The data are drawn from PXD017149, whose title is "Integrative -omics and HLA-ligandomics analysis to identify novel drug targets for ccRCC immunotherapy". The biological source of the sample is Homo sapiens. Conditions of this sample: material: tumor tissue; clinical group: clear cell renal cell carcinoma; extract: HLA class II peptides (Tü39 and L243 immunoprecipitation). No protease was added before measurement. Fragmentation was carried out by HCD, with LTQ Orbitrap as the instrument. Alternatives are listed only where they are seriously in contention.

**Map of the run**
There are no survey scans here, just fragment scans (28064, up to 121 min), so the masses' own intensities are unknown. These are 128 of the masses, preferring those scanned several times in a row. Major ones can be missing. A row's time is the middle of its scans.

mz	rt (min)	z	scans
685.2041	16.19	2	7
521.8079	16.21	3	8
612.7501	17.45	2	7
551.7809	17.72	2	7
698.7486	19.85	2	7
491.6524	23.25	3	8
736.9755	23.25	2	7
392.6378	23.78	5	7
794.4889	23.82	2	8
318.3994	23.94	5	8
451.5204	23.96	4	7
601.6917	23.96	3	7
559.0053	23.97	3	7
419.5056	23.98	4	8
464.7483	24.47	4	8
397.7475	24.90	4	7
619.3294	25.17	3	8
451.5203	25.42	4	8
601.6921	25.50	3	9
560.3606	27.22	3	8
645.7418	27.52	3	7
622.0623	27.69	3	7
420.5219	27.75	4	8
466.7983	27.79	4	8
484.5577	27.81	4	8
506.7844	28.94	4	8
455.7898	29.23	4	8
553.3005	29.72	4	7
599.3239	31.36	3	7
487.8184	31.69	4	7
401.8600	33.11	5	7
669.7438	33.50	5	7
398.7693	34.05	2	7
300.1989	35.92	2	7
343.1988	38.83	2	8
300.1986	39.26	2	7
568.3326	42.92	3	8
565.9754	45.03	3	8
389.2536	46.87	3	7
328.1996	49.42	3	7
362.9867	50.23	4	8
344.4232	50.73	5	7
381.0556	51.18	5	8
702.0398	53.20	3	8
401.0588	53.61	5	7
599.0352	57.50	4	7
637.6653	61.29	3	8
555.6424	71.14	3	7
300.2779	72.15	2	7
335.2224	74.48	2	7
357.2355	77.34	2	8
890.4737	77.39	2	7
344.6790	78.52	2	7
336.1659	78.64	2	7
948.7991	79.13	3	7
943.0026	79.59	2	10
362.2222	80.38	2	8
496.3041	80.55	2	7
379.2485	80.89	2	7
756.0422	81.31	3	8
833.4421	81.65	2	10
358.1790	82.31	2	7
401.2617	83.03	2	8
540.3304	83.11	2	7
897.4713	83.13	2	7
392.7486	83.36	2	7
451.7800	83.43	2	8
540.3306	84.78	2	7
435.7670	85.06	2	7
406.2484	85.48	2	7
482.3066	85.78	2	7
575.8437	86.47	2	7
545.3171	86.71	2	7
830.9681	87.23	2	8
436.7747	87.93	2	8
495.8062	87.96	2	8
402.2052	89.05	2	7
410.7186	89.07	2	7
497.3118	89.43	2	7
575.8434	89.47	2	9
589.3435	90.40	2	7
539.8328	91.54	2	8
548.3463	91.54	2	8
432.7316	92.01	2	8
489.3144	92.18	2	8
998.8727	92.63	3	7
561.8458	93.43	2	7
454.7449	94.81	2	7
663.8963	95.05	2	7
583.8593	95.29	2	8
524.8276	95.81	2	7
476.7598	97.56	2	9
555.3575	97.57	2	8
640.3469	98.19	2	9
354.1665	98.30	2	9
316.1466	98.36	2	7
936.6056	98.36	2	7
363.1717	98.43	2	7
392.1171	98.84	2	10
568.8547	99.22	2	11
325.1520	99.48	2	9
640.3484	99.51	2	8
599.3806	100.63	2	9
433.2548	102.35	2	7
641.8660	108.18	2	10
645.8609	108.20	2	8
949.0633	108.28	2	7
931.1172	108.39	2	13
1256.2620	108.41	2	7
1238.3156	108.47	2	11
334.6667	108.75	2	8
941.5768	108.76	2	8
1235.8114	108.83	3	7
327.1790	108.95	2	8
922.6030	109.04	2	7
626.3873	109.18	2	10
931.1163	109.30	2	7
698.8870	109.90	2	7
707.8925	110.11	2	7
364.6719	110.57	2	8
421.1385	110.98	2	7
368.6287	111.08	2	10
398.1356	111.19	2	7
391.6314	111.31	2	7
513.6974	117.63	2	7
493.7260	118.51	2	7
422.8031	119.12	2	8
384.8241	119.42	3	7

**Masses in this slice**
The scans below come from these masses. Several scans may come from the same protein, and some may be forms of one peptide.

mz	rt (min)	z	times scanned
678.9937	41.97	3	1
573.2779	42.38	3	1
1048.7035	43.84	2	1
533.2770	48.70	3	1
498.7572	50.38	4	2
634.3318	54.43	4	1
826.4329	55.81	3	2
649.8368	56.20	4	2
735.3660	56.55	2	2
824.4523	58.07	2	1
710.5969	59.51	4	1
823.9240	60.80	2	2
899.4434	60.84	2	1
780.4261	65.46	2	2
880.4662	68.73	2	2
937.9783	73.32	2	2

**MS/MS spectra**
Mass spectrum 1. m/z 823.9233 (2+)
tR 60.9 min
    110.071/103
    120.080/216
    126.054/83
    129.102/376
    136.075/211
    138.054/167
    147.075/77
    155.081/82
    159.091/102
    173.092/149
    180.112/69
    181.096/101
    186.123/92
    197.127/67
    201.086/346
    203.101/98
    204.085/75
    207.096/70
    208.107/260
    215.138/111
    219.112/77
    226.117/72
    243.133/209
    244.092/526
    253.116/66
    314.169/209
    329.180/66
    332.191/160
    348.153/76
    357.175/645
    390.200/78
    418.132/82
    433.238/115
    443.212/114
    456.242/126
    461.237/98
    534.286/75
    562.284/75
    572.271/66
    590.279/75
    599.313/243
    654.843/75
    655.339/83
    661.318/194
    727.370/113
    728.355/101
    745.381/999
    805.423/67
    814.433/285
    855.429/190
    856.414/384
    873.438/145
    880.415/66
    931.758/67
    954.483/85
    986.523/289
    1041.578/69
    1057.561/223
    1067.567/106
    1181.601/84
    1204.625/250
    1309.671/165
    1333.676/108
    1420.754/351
Best hit: AELEFAIQPNTTGKQ (confident, 99%)
Source protein: Ezrin (EZR, P15311) (or a close relative)
What each peak is:
- 147.075: y_1
- 332.191: y_3
- 433.238: y_4
- 534.286: y_5
- 745.381: y_7
- 873.438: y_8
- 986.523: y_9
- 1057.561: y_10
- 1204.625: y_11
- 1333.676: y_12
- 201.086: b_2
- 314.169: b_3
- 443.212: b_4
- 590.279: b_5
- 661.318: b_6
- 727.370: y_7-H2O
- 728.355: y_7-NH3
- 855.429: y_8-H2O
- 856.414: y_8-NH3
- 572.271: b_5-H2O
- 173.092: a_2
- 562.284: a_5
- 186.123: int(GK)
- 203.101: int(TT)
- 215.138: int(EL-CO)
- 219.112: int(FA)
- 226.117: int(QP)
- 243.133: int(EL)
- 348.153: int(EFA)
- 390.200: int(LEF)
- 461.237: int(LEFA)
- 599.313: int(PNTTGK)
- 120.080: imm F

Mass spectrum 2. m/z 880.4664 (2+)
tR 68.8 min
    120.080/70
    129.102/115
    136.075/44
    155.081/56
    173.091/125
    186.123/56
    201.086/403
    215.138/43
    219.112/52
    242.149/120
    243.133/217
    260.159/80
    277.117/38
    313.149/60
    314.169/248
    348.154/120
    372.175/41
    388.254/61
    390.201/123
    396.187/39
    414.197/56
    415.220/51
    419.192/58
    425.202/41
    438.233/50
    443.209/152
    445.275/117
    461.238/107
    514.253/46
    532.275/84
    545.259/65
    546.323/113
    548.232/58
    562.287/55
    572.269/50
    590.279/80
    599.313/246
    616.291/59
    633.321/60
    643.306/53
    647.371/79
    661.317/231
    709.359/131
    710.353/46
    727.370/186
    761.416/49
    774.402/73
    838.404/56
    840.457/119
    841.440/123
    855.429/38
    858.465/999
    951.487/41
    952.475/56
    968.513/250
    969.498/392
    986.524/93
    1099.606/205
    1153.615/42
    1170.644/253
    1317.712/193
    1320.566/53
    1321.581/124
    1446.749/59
Against scan 1, the neutral mass is about 113.09 Da heavier. The peaks in common include scan 1's b_2, b_3, b_4, b_5 and b_6. Shifted by that mass: that scan's y_1 to 260.159 (y_2 here), y_3 to 445.275 (y_4 here), y_4 to 546.323 (y_5 here), y_5 to 647.371 (y_6 here), y_7 to 858.465 (y_8 here).
Best hit: AELEFAIQPNTTGKQL (confident, 99%)
Source protein: Ezrin (EZR, P15311) (or a close relative)
What each peak is:
- 260.159: y_2
- 388.254: y_3
- 445.275: y_4
- 546.323: y_5
- 647.371: y_6
- 761.416: y_7
- 858.465: y_8
- 986.524: y_9
- 1099.606: y_10
- 1170.644: y_11
- 1317.712: y_12
- 1446.749: y_13
- 201.086: b_2
- 314.169: b_3
- 443.209: b_4
- 590.279: b_5
- 661.317: b_6
- 774.402: b_7
- 242.149: y_2-H2O
- 243.133: y_2-NH3
- 840.457: y_8-H2O
- 841.440: y_8-NH3
- 968.513: y_9-H2O
- 969.498: y_9-NH3
- 1153.615: y_11-NH3
- 425.202: b_4-H2O
- 572.269: b_5-H2O
- 643.306: b_6-H2O
- 173.091: a_2
- 415.220: a_4
- 562.287: a_5
- 633.321: a_6
- 186.123: int(GK)
- 219.112: int(FA)
- 277.117: int(EF)
- 313.149: int(PNT)
- 348.154: int(EFA)
- 372.175: int(ELE)
- 390.201: int(LEF)
- 414.197: int(PNTT)
- 461.238: int(LEFA)
- 599.313: int(PNTTGK)
- 120.080: imm F

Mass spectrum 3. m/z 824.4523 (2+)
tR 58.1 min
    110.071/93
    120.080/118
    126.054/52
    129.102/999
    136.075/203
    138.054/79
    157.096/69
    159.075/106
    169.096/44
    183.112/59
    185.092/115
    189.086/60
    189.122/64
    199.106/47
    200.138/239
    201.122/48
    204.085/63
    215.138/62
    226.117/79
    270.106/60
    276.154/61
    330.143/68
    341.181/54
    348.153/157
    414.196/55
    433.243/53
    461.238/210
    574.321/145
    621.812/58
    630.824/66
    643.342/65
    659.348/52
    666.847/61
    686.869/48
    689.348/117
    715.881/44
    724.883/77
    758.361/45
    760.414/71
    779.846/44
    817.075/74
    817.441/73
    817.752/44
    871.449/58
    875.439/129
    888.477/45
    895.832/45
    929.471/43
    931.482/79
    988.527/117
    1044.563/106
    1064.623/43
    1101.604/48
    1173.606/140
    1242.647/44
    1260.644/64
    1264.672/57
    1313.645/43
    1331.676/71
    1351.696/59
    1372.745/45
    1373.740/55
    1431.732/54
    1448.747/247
Best hit: AKPSYLIDKNLESAV (confident, 99%)
Source protein: Nck-associated protein 1 (NCKAP1, Q9Y2A7)
What each peak is:
- 189.122: y_2
- 276.154: y_3
- 760.414: y_7
- 875.439: y_8
- 988.527: y_9
- 1101.604: y_10
- 1264.672: y_11
- 1351.696: y_12
- 1448.747: y_13
- 724.883: y_13 2+
- 200.138: b_2
- 888.477: b_8
- 1372.745: b_12
- 686.869: b_12 2+
- 1431.732: y_13-NH3
- 715.881: y_13-H2O 2+
- 183.112: b_2-NH3
- 643.342: b_6-NH3
- 871.449: b_8-NH3
- 330.143: int(PSY-H2O)
- 348.153: int(PSY)
- 461.238: int(PSYL)
- 574.321: int(PSYLI)
- 689.348: int(PSYLID)
- 136.075: imm Y
- 1373.740: b_12 isotope

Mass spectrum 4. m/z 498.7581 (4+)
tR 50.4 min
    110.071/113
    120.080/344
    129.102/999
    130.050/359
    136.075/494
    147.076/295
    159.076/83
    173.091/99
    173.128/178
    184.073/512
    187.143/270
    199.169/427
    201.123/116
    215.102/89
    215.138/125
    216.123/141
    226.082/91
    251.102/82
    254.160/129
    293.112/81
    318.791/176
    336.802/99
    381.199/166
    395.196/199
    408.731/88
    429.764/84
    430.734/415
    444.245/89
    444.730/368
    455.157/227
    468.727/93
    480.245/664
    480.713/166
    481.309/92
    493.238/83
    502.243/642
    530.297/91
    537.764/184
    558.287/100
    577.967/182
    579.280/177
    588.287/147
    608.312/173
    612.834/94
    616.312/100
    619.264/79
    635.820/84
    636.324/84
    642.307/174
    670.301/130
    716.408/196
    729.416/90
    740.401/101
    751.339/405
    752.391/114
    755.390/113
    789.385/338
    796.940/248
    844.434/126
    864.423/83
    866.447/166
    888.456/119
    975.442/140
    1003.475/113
Best hit: ATLPNYEDVATFLRVDPA (tentative, 60%)
Source protein: U5 small nuclear ribonucleoprotein 200 kDa helicase (SNRNP200, O75643), if the peptide is right
What each peak is:
- 173.091: b_2
- 789.385: b_7
- 1003.475: b_9
- 480.245: b_5-NH3
- 120.080: imm F
- 136.075: imm Y

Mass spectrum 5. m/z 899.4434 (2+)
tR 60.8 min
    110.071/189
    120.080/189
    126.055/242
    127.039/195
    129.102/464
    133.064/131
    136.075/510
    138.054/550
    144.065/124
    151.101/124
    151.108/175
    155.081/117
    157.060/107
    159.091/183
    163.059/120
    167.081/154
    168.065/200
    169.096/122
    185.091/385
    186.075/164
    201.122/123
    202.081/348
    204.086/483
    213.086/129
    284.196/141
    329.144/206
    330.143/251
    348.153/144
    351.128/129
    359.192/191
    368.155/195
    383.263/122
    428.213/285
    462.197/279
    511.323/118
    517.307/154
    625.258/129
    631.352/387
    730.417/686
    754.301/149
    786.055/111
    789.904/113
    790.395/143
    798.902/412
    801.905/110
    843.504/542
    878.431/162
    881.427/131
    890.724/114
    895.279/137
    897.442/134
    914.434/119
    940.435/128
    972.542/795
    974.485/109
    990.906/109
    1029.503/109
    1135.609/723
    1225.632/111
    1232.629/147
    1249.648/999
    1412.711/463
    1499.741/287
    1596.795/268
Best hit: SNPSYNYEIVNRASLA (confident, 99%)
Source protein: Cytoplasmic dynein 1 heavy chain 1 (DYNC1H1, Q14204)
What each peak is:
- 517.307: y_5
- 631.352: y_6
- 730.417: y_7
- 843.504: y_8
- 972.542: y_9
- 1135.609: y_10
- 1249.648: y_11
- 1412.711: y_12
- 1499.741: y_13
- 1596.795: y_14
- 798.902: y_14 2+
- 202.081: b_2
- 1232.629: y_11-NH3
- 790.395: y_14-NH3 2+
- 368.155: b_4-H2O
- 167.081: int(PS-H2O)
- 185.091: int(PS)
- 201.122: int(SL)
- 330.143: int(PSY-H2O)
- 348.153: int(PSY)
- 462.197: int(NPSY)
- 625.258: int(PSYNY)
- 754.301: int(PSYNYE)
- 136.075: imm Y

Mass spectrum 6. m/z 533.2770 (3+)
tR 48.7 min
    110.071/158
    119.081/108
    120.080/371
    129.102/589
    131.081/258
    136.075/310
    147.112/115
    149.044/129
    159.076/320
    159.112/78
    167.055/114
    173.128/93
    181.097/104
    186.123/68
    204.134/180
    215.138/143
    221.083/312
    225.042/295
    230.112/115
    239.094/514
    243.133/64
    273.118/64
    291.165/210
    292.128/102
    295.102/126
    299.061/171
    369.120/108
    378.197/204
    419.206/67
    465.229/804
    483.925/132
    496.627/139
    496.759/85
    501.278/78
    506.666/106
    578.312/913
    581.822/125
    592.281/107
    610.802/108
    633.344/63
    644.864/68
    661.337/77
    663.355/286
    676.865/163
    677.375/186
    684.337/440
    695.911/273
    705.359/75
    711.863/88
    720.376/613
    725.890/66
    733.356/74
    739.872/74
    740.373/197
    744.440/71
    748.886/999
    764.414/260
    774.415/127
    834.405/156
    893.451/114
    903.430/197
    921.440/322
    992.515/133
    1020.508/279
Best hit: TGNYRIESVLSSSGK (confident, 99%)
Source protein: Ganglioside GM2 activator (GM2A, P17900)
What each peak is:
- 147.112: y_1
- 204.134: y_2
- 291.165: y_3
- 378.197: y_4
- 465.229: y_5
- 578.312: y_6
- 677.375: y_7
- 764.414: y_8
- 893.451: y_9
- 581.822: y_11 2+
- 663.355: y_12 2+
- 720.376: y_13 2+
- 748.886: y_14 2+
- 159.076: b_2
- 273.118: b_3
- 592.281: b_5
- 705.359: b_6
- 834.405: b_7
- 921.440: b_8
- 1020.508: b_9
- 129.102: y_1-H2O
- 186.123: y_2-H2O
- 711.863: y_13-NH3 2+
- 740.373: y_14-NH3 2+
- 903.430: b_8-H2O
- 131.081: a_2
- 992.515: a_9
- 215.138: int(IE-CO)
- 243.133: int(IE)
- 136.075: imm Y

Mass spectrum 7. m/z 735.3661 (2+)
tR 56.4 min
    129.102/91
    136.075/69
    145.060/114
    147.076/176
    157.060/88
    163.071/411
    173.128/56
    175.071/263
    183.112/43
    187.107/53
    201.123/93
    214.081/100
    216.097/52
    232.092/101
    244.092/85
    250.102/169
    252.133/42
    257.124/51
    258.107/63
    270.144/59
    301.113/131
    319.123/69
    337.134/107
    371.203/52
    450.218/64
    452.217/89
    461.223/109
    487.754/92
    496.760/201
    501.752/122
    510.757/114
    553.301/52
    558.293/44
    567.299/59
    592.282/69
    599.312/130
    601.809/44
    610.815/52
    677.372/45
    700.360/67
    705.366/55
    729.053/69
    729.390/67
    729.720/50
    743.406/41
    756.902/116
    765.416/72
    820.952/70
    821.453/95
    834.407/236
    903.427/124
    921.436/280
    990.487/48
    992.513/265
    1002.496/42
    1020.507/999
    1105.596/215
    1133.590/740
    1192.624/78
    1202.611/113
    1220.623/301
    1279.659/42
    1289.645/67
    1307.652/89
Compared with scan 6, this peptide measures about 128.09 Da lighter. Recurring here: scan 6's b_5, b_6, b_7, b_8 and b_9. Shifted by that mass, divided by the ion's charge: that scan's y_3 to 163.071 (y_2 here), y_4 to 250.102 (y_3 here), y_5 to 337.134 (y_4 here), y_6 to 450.218 (y_5 here), y_12 2+ to 599.312 (y_11 2+ here).
Best hit: TGNYRIESVLSSSG (confident, 99%)
Source protein: Ganglioside GM2 activator (GM2A, P17900)
What each peak is:
- 163.071: y_2
- 250.102: y_3
- 337.134: y_4
- 450.218: y_5
- 599.312: y_11 2+
- 592.282: b_5
- 705.366: b_6
- 834.407: b_7
- 921.436: b_8
- 461.223: b_8 2+
- 1020.507: b_9
- 510.757: b_9 2+
- 1133.590: b_10
- 567.299: b_10 2+
- 1220.623: b_11
- 610.815: b_11 2+
- 1307.652: b_12
- 145.060: y_2-H2O
- 232.092: y_3-H2O
- 319.123: y_4-H2O
- 903.427: b_8-H2O
- 452.217: b_8-H2O 2+
- 1002.496: b_9-H2O
- 501.752: b_9-H2O 2+
- 558.293: b_10-H2O 2+
- 1202.611: b_11-H2O
- 601.809: b_11-H2O 2+
- 1289.645: b_12-H2O
- 677.372: a_6
- 992.513: a_9
- 1105.596: a_10
- 1192.624: a_11
- 1279.659: a_12
- 147.076: int(SS-CO)
- 157.060: int(SS-H2O)
- 173.128: int(LS-CO)
- 175.071: int(SS)
- 183.112: int(LS-H2O)
- 187.107: int(SV)
- 201.123: int(LS)
- 136.075: imm Y

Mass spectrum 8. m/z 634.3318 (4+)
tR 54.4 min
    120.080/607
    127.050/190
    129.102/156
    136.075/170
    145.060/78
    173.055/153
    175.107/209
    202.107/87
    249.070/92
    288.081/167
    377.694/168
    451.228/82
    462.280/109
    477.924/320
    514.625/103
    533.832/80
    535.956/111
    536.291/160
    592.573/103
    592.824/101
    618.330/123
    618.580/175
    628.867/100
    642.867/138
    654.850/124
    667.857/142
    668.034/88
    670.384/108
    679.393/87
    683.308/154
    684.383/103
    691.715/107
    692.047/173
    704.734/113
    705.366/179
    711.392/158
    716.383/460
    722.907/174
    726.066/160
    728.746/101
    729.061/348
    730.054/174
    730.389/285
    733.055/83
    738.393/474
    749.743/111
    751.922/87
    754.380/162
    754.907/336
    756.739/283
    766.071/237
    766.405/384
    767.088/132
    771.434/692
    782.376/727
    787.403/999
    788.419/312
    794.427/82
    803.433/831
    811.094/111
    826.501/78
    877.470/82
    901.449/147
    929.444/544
Best hit: GDDAPRAVFPSIVGRPRHQGVM[+15.9949]VG (confident, 98%)
Source protein: Actin, cytoplasmic 2 (ACTG1, P63261) (or a close relative)
What each peak is:
- 175.107: y_2
- 654.850: y_12 2+
- 711.392: y_13 2+
- 754.907: y_14 2+
- 803.433: y_15 2+
- 535.956: y_15 3+
- 726.066: y_20 3+
- 749.743: y_21 3+
- 173.055: b_2
- 288.081: b_3
- 683.308: b_7
- 782.376: b_8
- 929.444: b_9
- 705.366: b_20 3+
- 738.393: b_21 3+
- 787.403: b_22 3+
- 679.393: y_13-CH4SO 2+
- 722.907: y_14-CH4SO 2+
- 771.434: y_15-CH4SO 2+
- 794.427: y_15-H2O 2+
- 145.060: a_2
- 754.380: a_8
- 901.449: a_9
- 618.330: prec-CH4SO 4+
- 120.080: imm F
- 536.291: y_15 3+ isotope
- 618.580: prec-CH4SO 4+ isotope

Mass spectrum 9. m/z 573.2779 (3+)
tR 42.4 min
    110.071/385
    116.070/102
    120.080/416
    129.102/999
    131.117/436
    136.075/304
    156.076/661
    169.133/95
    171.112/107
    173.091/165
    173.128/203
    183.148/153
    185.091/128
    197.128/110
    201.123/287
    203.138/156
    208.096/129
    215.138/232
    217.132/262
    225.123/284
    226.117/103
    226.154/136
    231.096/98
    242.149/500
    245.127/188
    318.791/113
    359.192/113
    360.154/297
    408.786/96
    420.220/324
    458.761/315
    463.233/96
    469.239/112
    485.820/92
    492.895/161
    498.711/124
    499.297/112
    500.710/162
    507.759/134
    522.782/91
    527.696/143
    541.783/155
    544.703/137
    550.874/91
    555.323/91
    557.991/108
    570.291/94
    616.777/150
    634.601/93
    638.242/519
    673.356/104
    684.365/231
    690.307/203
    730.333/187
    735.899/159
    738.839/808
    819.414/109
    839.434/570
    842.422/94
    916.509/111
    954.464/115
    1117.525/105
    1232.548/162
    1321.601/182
Best hit: LQPFDYDPNEKSKH (confident, 99%)
Source protein: Vesicle-associated membrane protein-associated protein A (VAPA, Q9P0L0) (or a close relative)
What each peak is:
- 156.076: y_1
- 499.297: y_4
- 839.434: y_7
- 420.220: y_7 2+
- 954.464: y_8
- 1117.525: y_9
- 1232.548: y_10
- 616.777: y_10 2+
- 690.307: y_11 2+
- 738.839: y_12 2+
- 492.895: y_12 3+
- 242.149: b_2
- 225.123: b_2-NH3
- 469.239: b_4-NH3
- 360.154: int(PFD)
- 638.242: int(PFDYD)
- 684.365: int(PNEKSK)
- 110.071: imm H
- 120.080: imm F
- 136.075: imm Y

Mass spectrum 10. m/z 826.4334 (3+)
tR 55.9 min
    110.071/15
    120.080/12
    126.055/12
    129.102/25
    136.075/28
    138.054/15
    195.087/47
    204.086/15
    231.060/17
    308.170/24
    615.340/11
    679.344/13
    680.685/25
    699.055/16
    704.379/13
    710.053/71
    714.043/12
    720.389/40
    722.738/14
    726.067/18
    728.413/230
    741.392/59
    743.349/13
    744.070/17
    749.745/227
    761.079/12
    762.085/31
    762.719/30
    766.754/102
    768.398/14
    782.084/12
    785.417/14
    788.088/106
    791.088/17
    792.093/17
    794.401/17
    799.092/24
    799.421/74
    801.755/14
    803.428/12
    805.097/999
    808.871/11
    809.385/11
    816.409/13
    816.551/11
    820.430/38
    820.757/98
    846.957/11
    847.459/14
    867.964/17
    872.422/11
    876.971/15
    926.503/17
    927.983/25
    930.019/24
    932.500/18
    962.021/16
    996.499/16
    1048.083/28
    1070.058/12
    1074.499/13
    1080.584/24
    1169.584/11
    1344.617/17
Relative to scan 8, the neutral mass is about 57.02 Da lighter. The peaks in common include scan 8's y_15 2+, y_20 3+ and y_21 3+. Shifted by that mass: that scan's b_3 to 231.060 (b_2 here), b_9 to 872.422 (b_8 here).
Best hit: DDAPRAVFPSIVGRPRHQGVM[+15.9949]VG (fairly confident, 90%)
Source protein: Actin, cytoplasmic 2 (ACTG1, P63261) (or a close relative)
What each peak is:
- 743.349: y_7
- 996.499: y_9
- 803.428: y_15 2+
- 876.971: y_16 2+
- 926.503: y_17 2+
- 962.021: y_18 2+
- 726.067: y_20 3+
- 749.745: y_21 3+
- 788.088: y_22 3+
- 231.060: b_2
- 872.422: b_8
- 1169.584: b_11
- 741.392: b_14 2+
- 867.964: b_16 2+
- 679.344: y_7-CH4SO
- 932.500: y_9-CH4SO
- 930.019: y_18-CH4SO 2+
- 927.983: b_17-NH3 2+
- 1070.058: b_20-NH3 2+
- 805.097: prec-CH4SO 3+
- 820.430: prec-H2O 3+
- 820.757: prec-NH3 3+
- 110.071: imm H
- 120.080: imm F

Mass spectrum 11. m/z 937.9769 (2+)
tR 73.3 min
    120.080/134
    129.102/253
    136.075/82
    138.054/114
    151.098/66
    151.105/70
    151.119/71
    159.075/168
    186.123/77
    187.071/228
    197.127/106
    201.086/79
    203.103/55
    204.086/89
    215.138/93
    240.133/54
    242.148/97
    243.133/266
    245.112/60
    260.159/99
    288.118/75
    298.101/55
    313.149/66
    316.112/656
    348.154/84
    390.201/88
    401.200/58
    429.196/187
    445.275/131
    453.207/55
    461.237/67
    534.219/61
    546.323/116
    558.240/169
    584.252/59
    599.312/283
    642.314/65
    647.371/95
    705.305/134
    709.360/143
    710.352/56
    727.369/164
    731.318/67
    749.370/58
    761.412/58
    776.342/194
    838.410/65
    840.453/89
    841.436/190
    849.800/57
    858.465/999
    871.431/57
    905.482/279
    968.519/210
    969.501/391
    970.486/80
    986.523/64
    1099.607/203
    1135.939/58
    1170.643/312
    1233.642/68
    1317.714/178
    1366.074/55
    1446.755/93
Against scan 2, the neutral mass is about 115.02 Da heavier. Shared peaks include that scan's y_6, y_7, y_8, y_9, y_10, y_11, y_12 and y_13. Shifted by that mass: that scan's b_2 to 316.112 (b_3 here), b_3 to 429.196 (b_4 here), b_4 to 558.240 (b_5 here), b_5 to 705.305 (b_6 here), b_6 to 776.342 (b_7 here).
Best hit: DAELEFAIQPNTTGKQL (confident, 99%)
Source protein: Ezrin (EZR, P15311) (or a close relative)
What each peak is:
- 260.159: y_2
- 445.275: y_4
- 546.323: y_5
- 647.371: y_6
- 761.412: y_7
- 858.465: y_8
- 986.523: y_9
- 1099.607: y_10
- 1170.643: y_11
- 1317.714: y_12
- 1446.755: y_13
- 187.071: b_2
- 316.112: b_3
- 429.196: b_4
- 558.240: b_5
- 705.305: b_6
- 776.342: b_7
- 242.148: y_2-H2O
- 243.133: y_2-NH3
- 840.453: y_8-H2O
- 841.436: y_8-NH3
- 968.519: y_9-H2O
- 969.501: y_9-NH3
- 298.101: b_3-H2O
- 159.075: a_2
- 288.118: a_3
- 401.200: a_4
- 186.123: int(GK)
- 201.086: int(AE)
- 203.103: int(TT)
- 313.149: int(PNT)
- 348.154: int(EFA)
- 390.201: int(LEF)
- 461.237: int(LEFA)
- 599.312: int(PNTTGK)
- 120.080: imm F

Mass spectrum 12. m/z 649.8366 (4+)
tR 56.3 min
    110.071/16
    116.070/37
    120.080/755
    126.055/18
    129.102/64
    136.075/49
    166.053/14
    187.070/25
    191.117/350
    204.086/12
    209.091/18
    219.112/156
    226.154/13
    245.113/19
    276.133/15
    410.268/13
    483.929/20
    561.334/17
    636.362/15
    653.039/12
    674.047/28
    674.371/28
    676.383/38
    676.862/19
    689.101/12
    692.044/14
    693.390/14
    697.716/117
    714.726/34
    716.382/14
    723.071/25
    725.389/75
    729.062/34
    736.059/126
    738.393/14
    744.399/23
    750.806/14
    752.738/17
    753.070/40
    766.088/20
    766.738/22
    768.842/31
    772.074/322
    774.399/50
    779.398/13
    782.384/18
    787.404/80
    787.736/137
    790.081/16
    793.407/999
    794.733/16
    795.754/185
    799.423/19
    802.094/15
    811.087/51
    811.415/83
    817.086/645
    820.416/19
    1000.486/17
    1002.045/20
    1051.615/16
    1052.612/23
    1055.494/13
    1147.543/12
Best hit: FAGDDAPRAVFPSIVGRPRHQGVM[+15.9949] (fairly confident, 90%)
Source protein: Actin, cytoplasmic 2 (ACTG1, P63261) (or a close relative)
What each peak is:
- 166.053: y_1
- 676.862: y_12 2+
- 725.389: y_13 2+
- 483.929: y_13 3+
- 697.716: y_19 3+
- 736.059: y_20 3+
- 774.399: y_21 3+
- 793.407: y_22 3+
- 817.086: y_23 3+
- 219.112: b_2
- 276.133: b_3
- 1000.486: b_10
- 1147.543: b_11
- 716.382: b_20 3+
- 811.087: b_23 3+
- 693.390: y_13-CH4SO 2+
- 1002.045: y_18-NH3 2+
- 191.117: a_2
- 187.070: int(DA)
- 110.071: imm H
- 120.080: imm F
- 811.415: b_23 3+ isotope

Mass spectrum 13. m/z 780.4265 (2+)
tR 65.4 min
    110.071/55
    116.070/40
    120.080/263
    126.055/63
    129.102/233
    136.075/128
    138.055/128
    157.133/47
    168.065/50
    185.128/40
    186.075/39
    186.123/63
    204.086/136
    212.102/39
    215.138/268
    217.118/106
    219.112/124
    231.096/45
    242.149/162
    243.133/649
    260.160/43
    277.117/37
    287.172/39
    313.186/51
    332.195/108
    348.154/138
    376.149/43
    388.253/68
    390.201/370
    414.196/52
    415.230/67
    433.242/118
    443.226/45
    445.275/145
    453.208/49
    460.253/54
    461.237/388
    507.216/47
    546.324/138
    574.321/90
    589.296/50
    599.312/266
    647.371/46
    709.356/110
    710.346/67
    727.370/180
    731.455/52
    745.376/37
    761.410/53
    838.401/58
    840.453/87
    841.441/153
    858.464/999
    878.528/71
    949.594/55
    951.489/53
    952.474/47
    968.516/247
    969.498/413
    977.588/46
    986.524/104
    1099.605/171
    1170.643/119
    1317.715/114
Relative to scan 2, this peptide measures about 200.08 Da lighter. The peaks in common include that scan's y_5, y_6, y_7, y_8, y_9, y_10, y_11 and y_12. Shifted by that mass: scan 2's b_4 to 243.133 (b_2 here), b_5 to 390.201 (b_3 here), b_6 to 461.237 (b_4 here), b_7 to 574.321 (b_5 here).
Best hit: LEFAIQPNTTGKQL (confident, 99%)
Source protein: Ezrin (EZR, P15311) (or a close relative)
What each peak is:
- 260.160: y_2
- 388.253: y_3
- 445.275: y_4
- 546.324: y_5
- 647.371: y_6
- 761.410: y_7
- 858.464: y_8
- 986.524: y_9
- 1099.605: y_10
- 1170.643: y_11
- 1317.715: y_12
- 243.133: b_2
- 390.201: b_3
- 461.237: b_4
- 574.321: b_5
- 242.149: y_2-H2O
- 840.453: y_8-H2O
- 841.441: y_8-NH3
- 968.516: y_9-H2O
- 969.498: y_9-NH3
- 443.226: b_4-H2O
- 215.138: a_2
- 433.242: a_4
- 157.133: int(AI-CO)
- 185.128: int(AI)
- 186.123: int(GK)
- 212.102: int(PN)
- 219.112: int(FA)
- 277.117: int(EF)
- 287.172: int(TGK)
- 313.186: int(AIQ)
- 332.195: int(FAI)
- 348.154: int(EFA)
- 414.196: int(PNTT)
- 415.230: int(TGKQ)
- 460.253: int(FAIQ)
- 599.312: int(PNTTGK)
- 120.080: imm F

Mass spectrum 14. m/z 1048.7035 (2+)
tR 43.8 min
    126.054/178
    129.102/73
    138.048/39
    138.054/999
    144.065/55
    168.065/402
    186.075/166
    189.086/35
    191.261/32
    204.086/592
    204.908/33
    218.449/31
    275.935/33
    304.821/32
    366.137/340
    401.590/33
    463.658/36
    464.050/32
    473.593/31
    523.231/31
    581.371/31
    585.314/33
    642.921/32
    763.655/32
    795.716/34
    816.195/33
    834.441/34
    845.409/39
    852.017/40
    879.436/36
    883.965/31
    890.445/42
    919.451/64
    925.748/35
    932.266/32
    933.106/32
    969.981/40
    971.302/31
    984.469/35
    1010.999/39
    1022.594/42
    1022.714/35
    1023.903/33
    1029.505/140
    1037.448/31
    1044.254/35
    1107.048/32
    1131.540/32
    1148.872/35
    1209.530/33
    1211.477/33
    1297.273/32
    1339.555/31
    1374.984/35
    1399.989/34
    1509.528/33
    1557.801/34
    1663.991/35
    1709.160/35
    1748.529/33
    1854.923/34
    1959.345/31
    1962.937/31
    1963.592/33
Best hit: unassigned

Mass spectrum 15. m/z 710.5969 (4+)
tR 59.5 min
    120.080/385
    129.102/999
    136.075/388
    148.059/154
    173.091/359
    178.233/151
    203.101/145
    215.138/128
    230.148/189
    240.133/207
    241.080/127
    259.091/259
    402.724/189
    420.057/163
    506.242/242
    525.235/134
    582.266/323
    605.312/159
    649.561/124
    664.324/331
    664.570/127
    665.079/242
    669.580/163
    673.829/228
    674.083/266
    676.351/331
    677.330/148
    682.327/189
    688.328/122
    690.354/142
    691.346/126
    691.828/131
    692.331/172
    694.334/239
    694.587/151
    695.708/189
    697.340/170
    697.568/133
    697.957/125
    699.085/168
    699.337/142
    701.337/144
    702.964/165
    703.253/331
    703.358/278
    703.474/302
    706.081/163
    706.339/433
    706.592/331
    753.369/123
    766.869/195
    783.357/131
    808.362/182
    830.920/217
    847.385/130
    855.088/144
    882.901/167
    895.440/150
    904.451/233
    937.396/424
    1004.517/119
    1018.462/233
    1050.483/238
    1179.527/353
Best hit: FYRDPEEIEKEEQAAAEKAVTKEE (confident, 99%)
Source protein: Small ribosomal subunit protein uS2B (RPSA2, A0A8I5KQE6) (or a close relative)
What each peak is:
- 148.059: y_1
- 203.101: y_3 2+
- 506.242: y_4
- 605.312: y_5
- 676.351: y_6
- 402.724: y_7 2+
- 1004.517: y_9
- 766.869: y_14 2+
- 830.920: y_15 2+
- 895.440: y_16 2+
- 753.369: y_20 3+
- 673.829: y_23 4+
- 582.266: b_4
- 808.362: b_6
- 937.396: b_7
- 1050.483: b_8
- 1179.527: b_9
- 783.357: b_12 2+
- 847.385: b_13 2+
- 882.901: b_14 2+
- 1018.462: b_17 2+
- 855.088: b_22 3+
- 259.091: y_2-H2O
- 706.081: prec-H2O 4+
- 706.339: prec-NH3 4+
- 230.148: int(TK)
- 120.080: imm F
- 136.075: imm Y
- 674.083: y_23 4+ isotope
- 706.592: prec-NH3 4+ isotope

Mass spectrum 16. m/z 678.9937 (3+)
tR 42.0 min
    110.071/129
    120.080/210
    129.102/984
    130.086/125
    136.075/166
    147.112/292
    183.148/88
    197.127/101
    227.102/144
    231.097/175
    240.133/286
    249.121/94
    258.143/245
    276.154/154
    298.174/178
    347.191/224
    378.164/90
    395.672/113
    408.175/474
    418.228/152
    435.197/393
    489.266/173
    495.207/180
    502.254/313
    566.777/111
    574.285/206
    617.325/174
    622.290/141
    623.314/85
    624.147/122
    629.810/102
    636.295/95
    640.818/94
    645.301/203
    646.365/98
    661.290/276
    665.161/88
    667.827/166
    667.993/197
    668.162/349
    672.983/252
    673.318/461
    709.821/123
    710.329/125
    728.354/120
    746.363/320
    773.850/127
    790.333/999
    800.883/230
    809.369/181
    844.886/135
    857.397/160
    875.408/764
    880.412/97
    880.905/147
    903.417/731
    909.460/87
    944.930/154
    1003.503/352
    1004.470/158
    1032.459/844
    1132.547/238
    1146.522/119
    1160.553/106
Best hit: YRDPEEIEKEEQAAAEK (confident, 99%)
Source protein: Small ribosomal subunit protein uS2B (RPSA2, A0A8I5KQE6) (or a close relative)
What each peak is:
- 147.112: y_1
- 276.154: y_2
- 347.191: y_3
- 418.228: y_4
- 489.266: y_5
- 617.325: y_6
- 746.363: y_7
- 875.408: y_8
- 1003.503: y_9
- 502.254: y_9 2+
- 1132.547: y_10
- 566.777: y_10 2+
- 623.314: y_11 2+
- 800.883: y_14 2+
- 435.197: b_3
- 661.290: b_5
- 790.333: b_6
- 395.672: b_6 2+
- 903.417: b_7
- 1032.459: b_8
- 1160.553: b_9
- 645.301: b_10 2+
- 709.821: b_11 2+
- 773.850: b_12 2+
- 809.369: b_13 2+
- 844.886: b_14 2+
- 880.412: b_15 2+
- 944.930: b_16 2+
- 129.102: y_1-H2O
- 130.086: y_1-NH3
- 258.143: y_2-H2O
- 728.354: y_7-H2O
- 857.397: y_8-H2O
- 636.295: b_10-H2O 2+
- 1004.470: a_8
- 672.983: prec-H2O 3+
- 673.318: prec-NH3 3+
- 227.102: int(PE)
- 136.075: imm Y
- 710.329: b_11 2+ isotope

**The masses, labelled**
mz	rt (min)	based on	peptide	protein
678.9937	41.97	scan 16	YRDPEEIEKEEQAAAEK	RPSA2 (or a close relative)
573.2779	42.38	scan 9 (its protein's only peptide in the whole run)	LQPFDYDPNEKSKH	VAPA (or a close relative) (rests on one peptide)
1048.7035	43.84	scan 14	unknown	-
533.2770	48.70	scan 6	TGNYRIESVLSSSGK	GM2A
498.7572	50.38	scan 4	ATLPNYEDVATFLRVDPA (uncertain)	SNRNP200, if the peptide is right
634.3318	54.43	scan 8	GDDAPRAVFPSIVGRPRHQGVM[+15.9949]VG	ACTG1 (or a close relative)
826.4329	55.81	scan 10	DDAPRAVFPSIVGRPRHQGVM[+15.9949]VG	ACTG1 (or a close relative)
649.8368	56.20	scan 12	FAGDDAPRAVFPSIVGRPRHQGVM[+15.9949]	ACTG1 (or a close relative)
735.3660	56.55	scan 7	TGNYRIESVLSSSG	GM2A
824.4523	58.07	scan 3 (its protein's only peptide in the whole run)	AKPSYLIDKNLESAV	NCKAP1 (rests on one peptide)
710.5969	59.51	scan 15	FYRDPEEIEKEEQAAAEKAVTKEE	RPSA2 (or a close relative)
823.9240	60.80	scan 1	AELEFAIQPNTTGKQ	EZR (or a close relative)
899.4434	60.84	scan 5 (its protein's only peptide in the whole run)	SNPSYNYEIVNRASLA	DYNC1H1 (rests on one peptide)
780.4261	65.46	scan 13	LEFAIQPNTTGKQL	EZR (or a close relative)
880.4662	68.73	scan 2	AELEFAIQPNTTGKQL	EZR (or a close relative)
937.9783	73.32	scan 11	DAELEFAIQPNTTGKQL	EZR (or a close relative)

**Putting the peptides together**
- Scans 1, 2, 11 and 13: 4 peptides of Ezrin (EZR, P15311). These scans cover residues 13-29 of its 586 residues. Each could also come from a close relative.
- Scans 6 and 7: 2 peptides of Ganglioside GM2 activator (GM2A, P17900). These scans cover residues 165-179 of its 193 residues.
- Scans 8, 10 and 12: 3 peptides of Actin, cytoplasmic 2 (ACTG1, P63261). These scans cover residues 21-46 of its 375 residues. Each could also come from a close relative.
- Scans 15 and 16: 2 peptides of Small ribosomal subunit protein uS2B (RPSA2, A0A8I5KQE6). These scans cover residues 203-226 of its 295 residues. Each could also come from a close relative.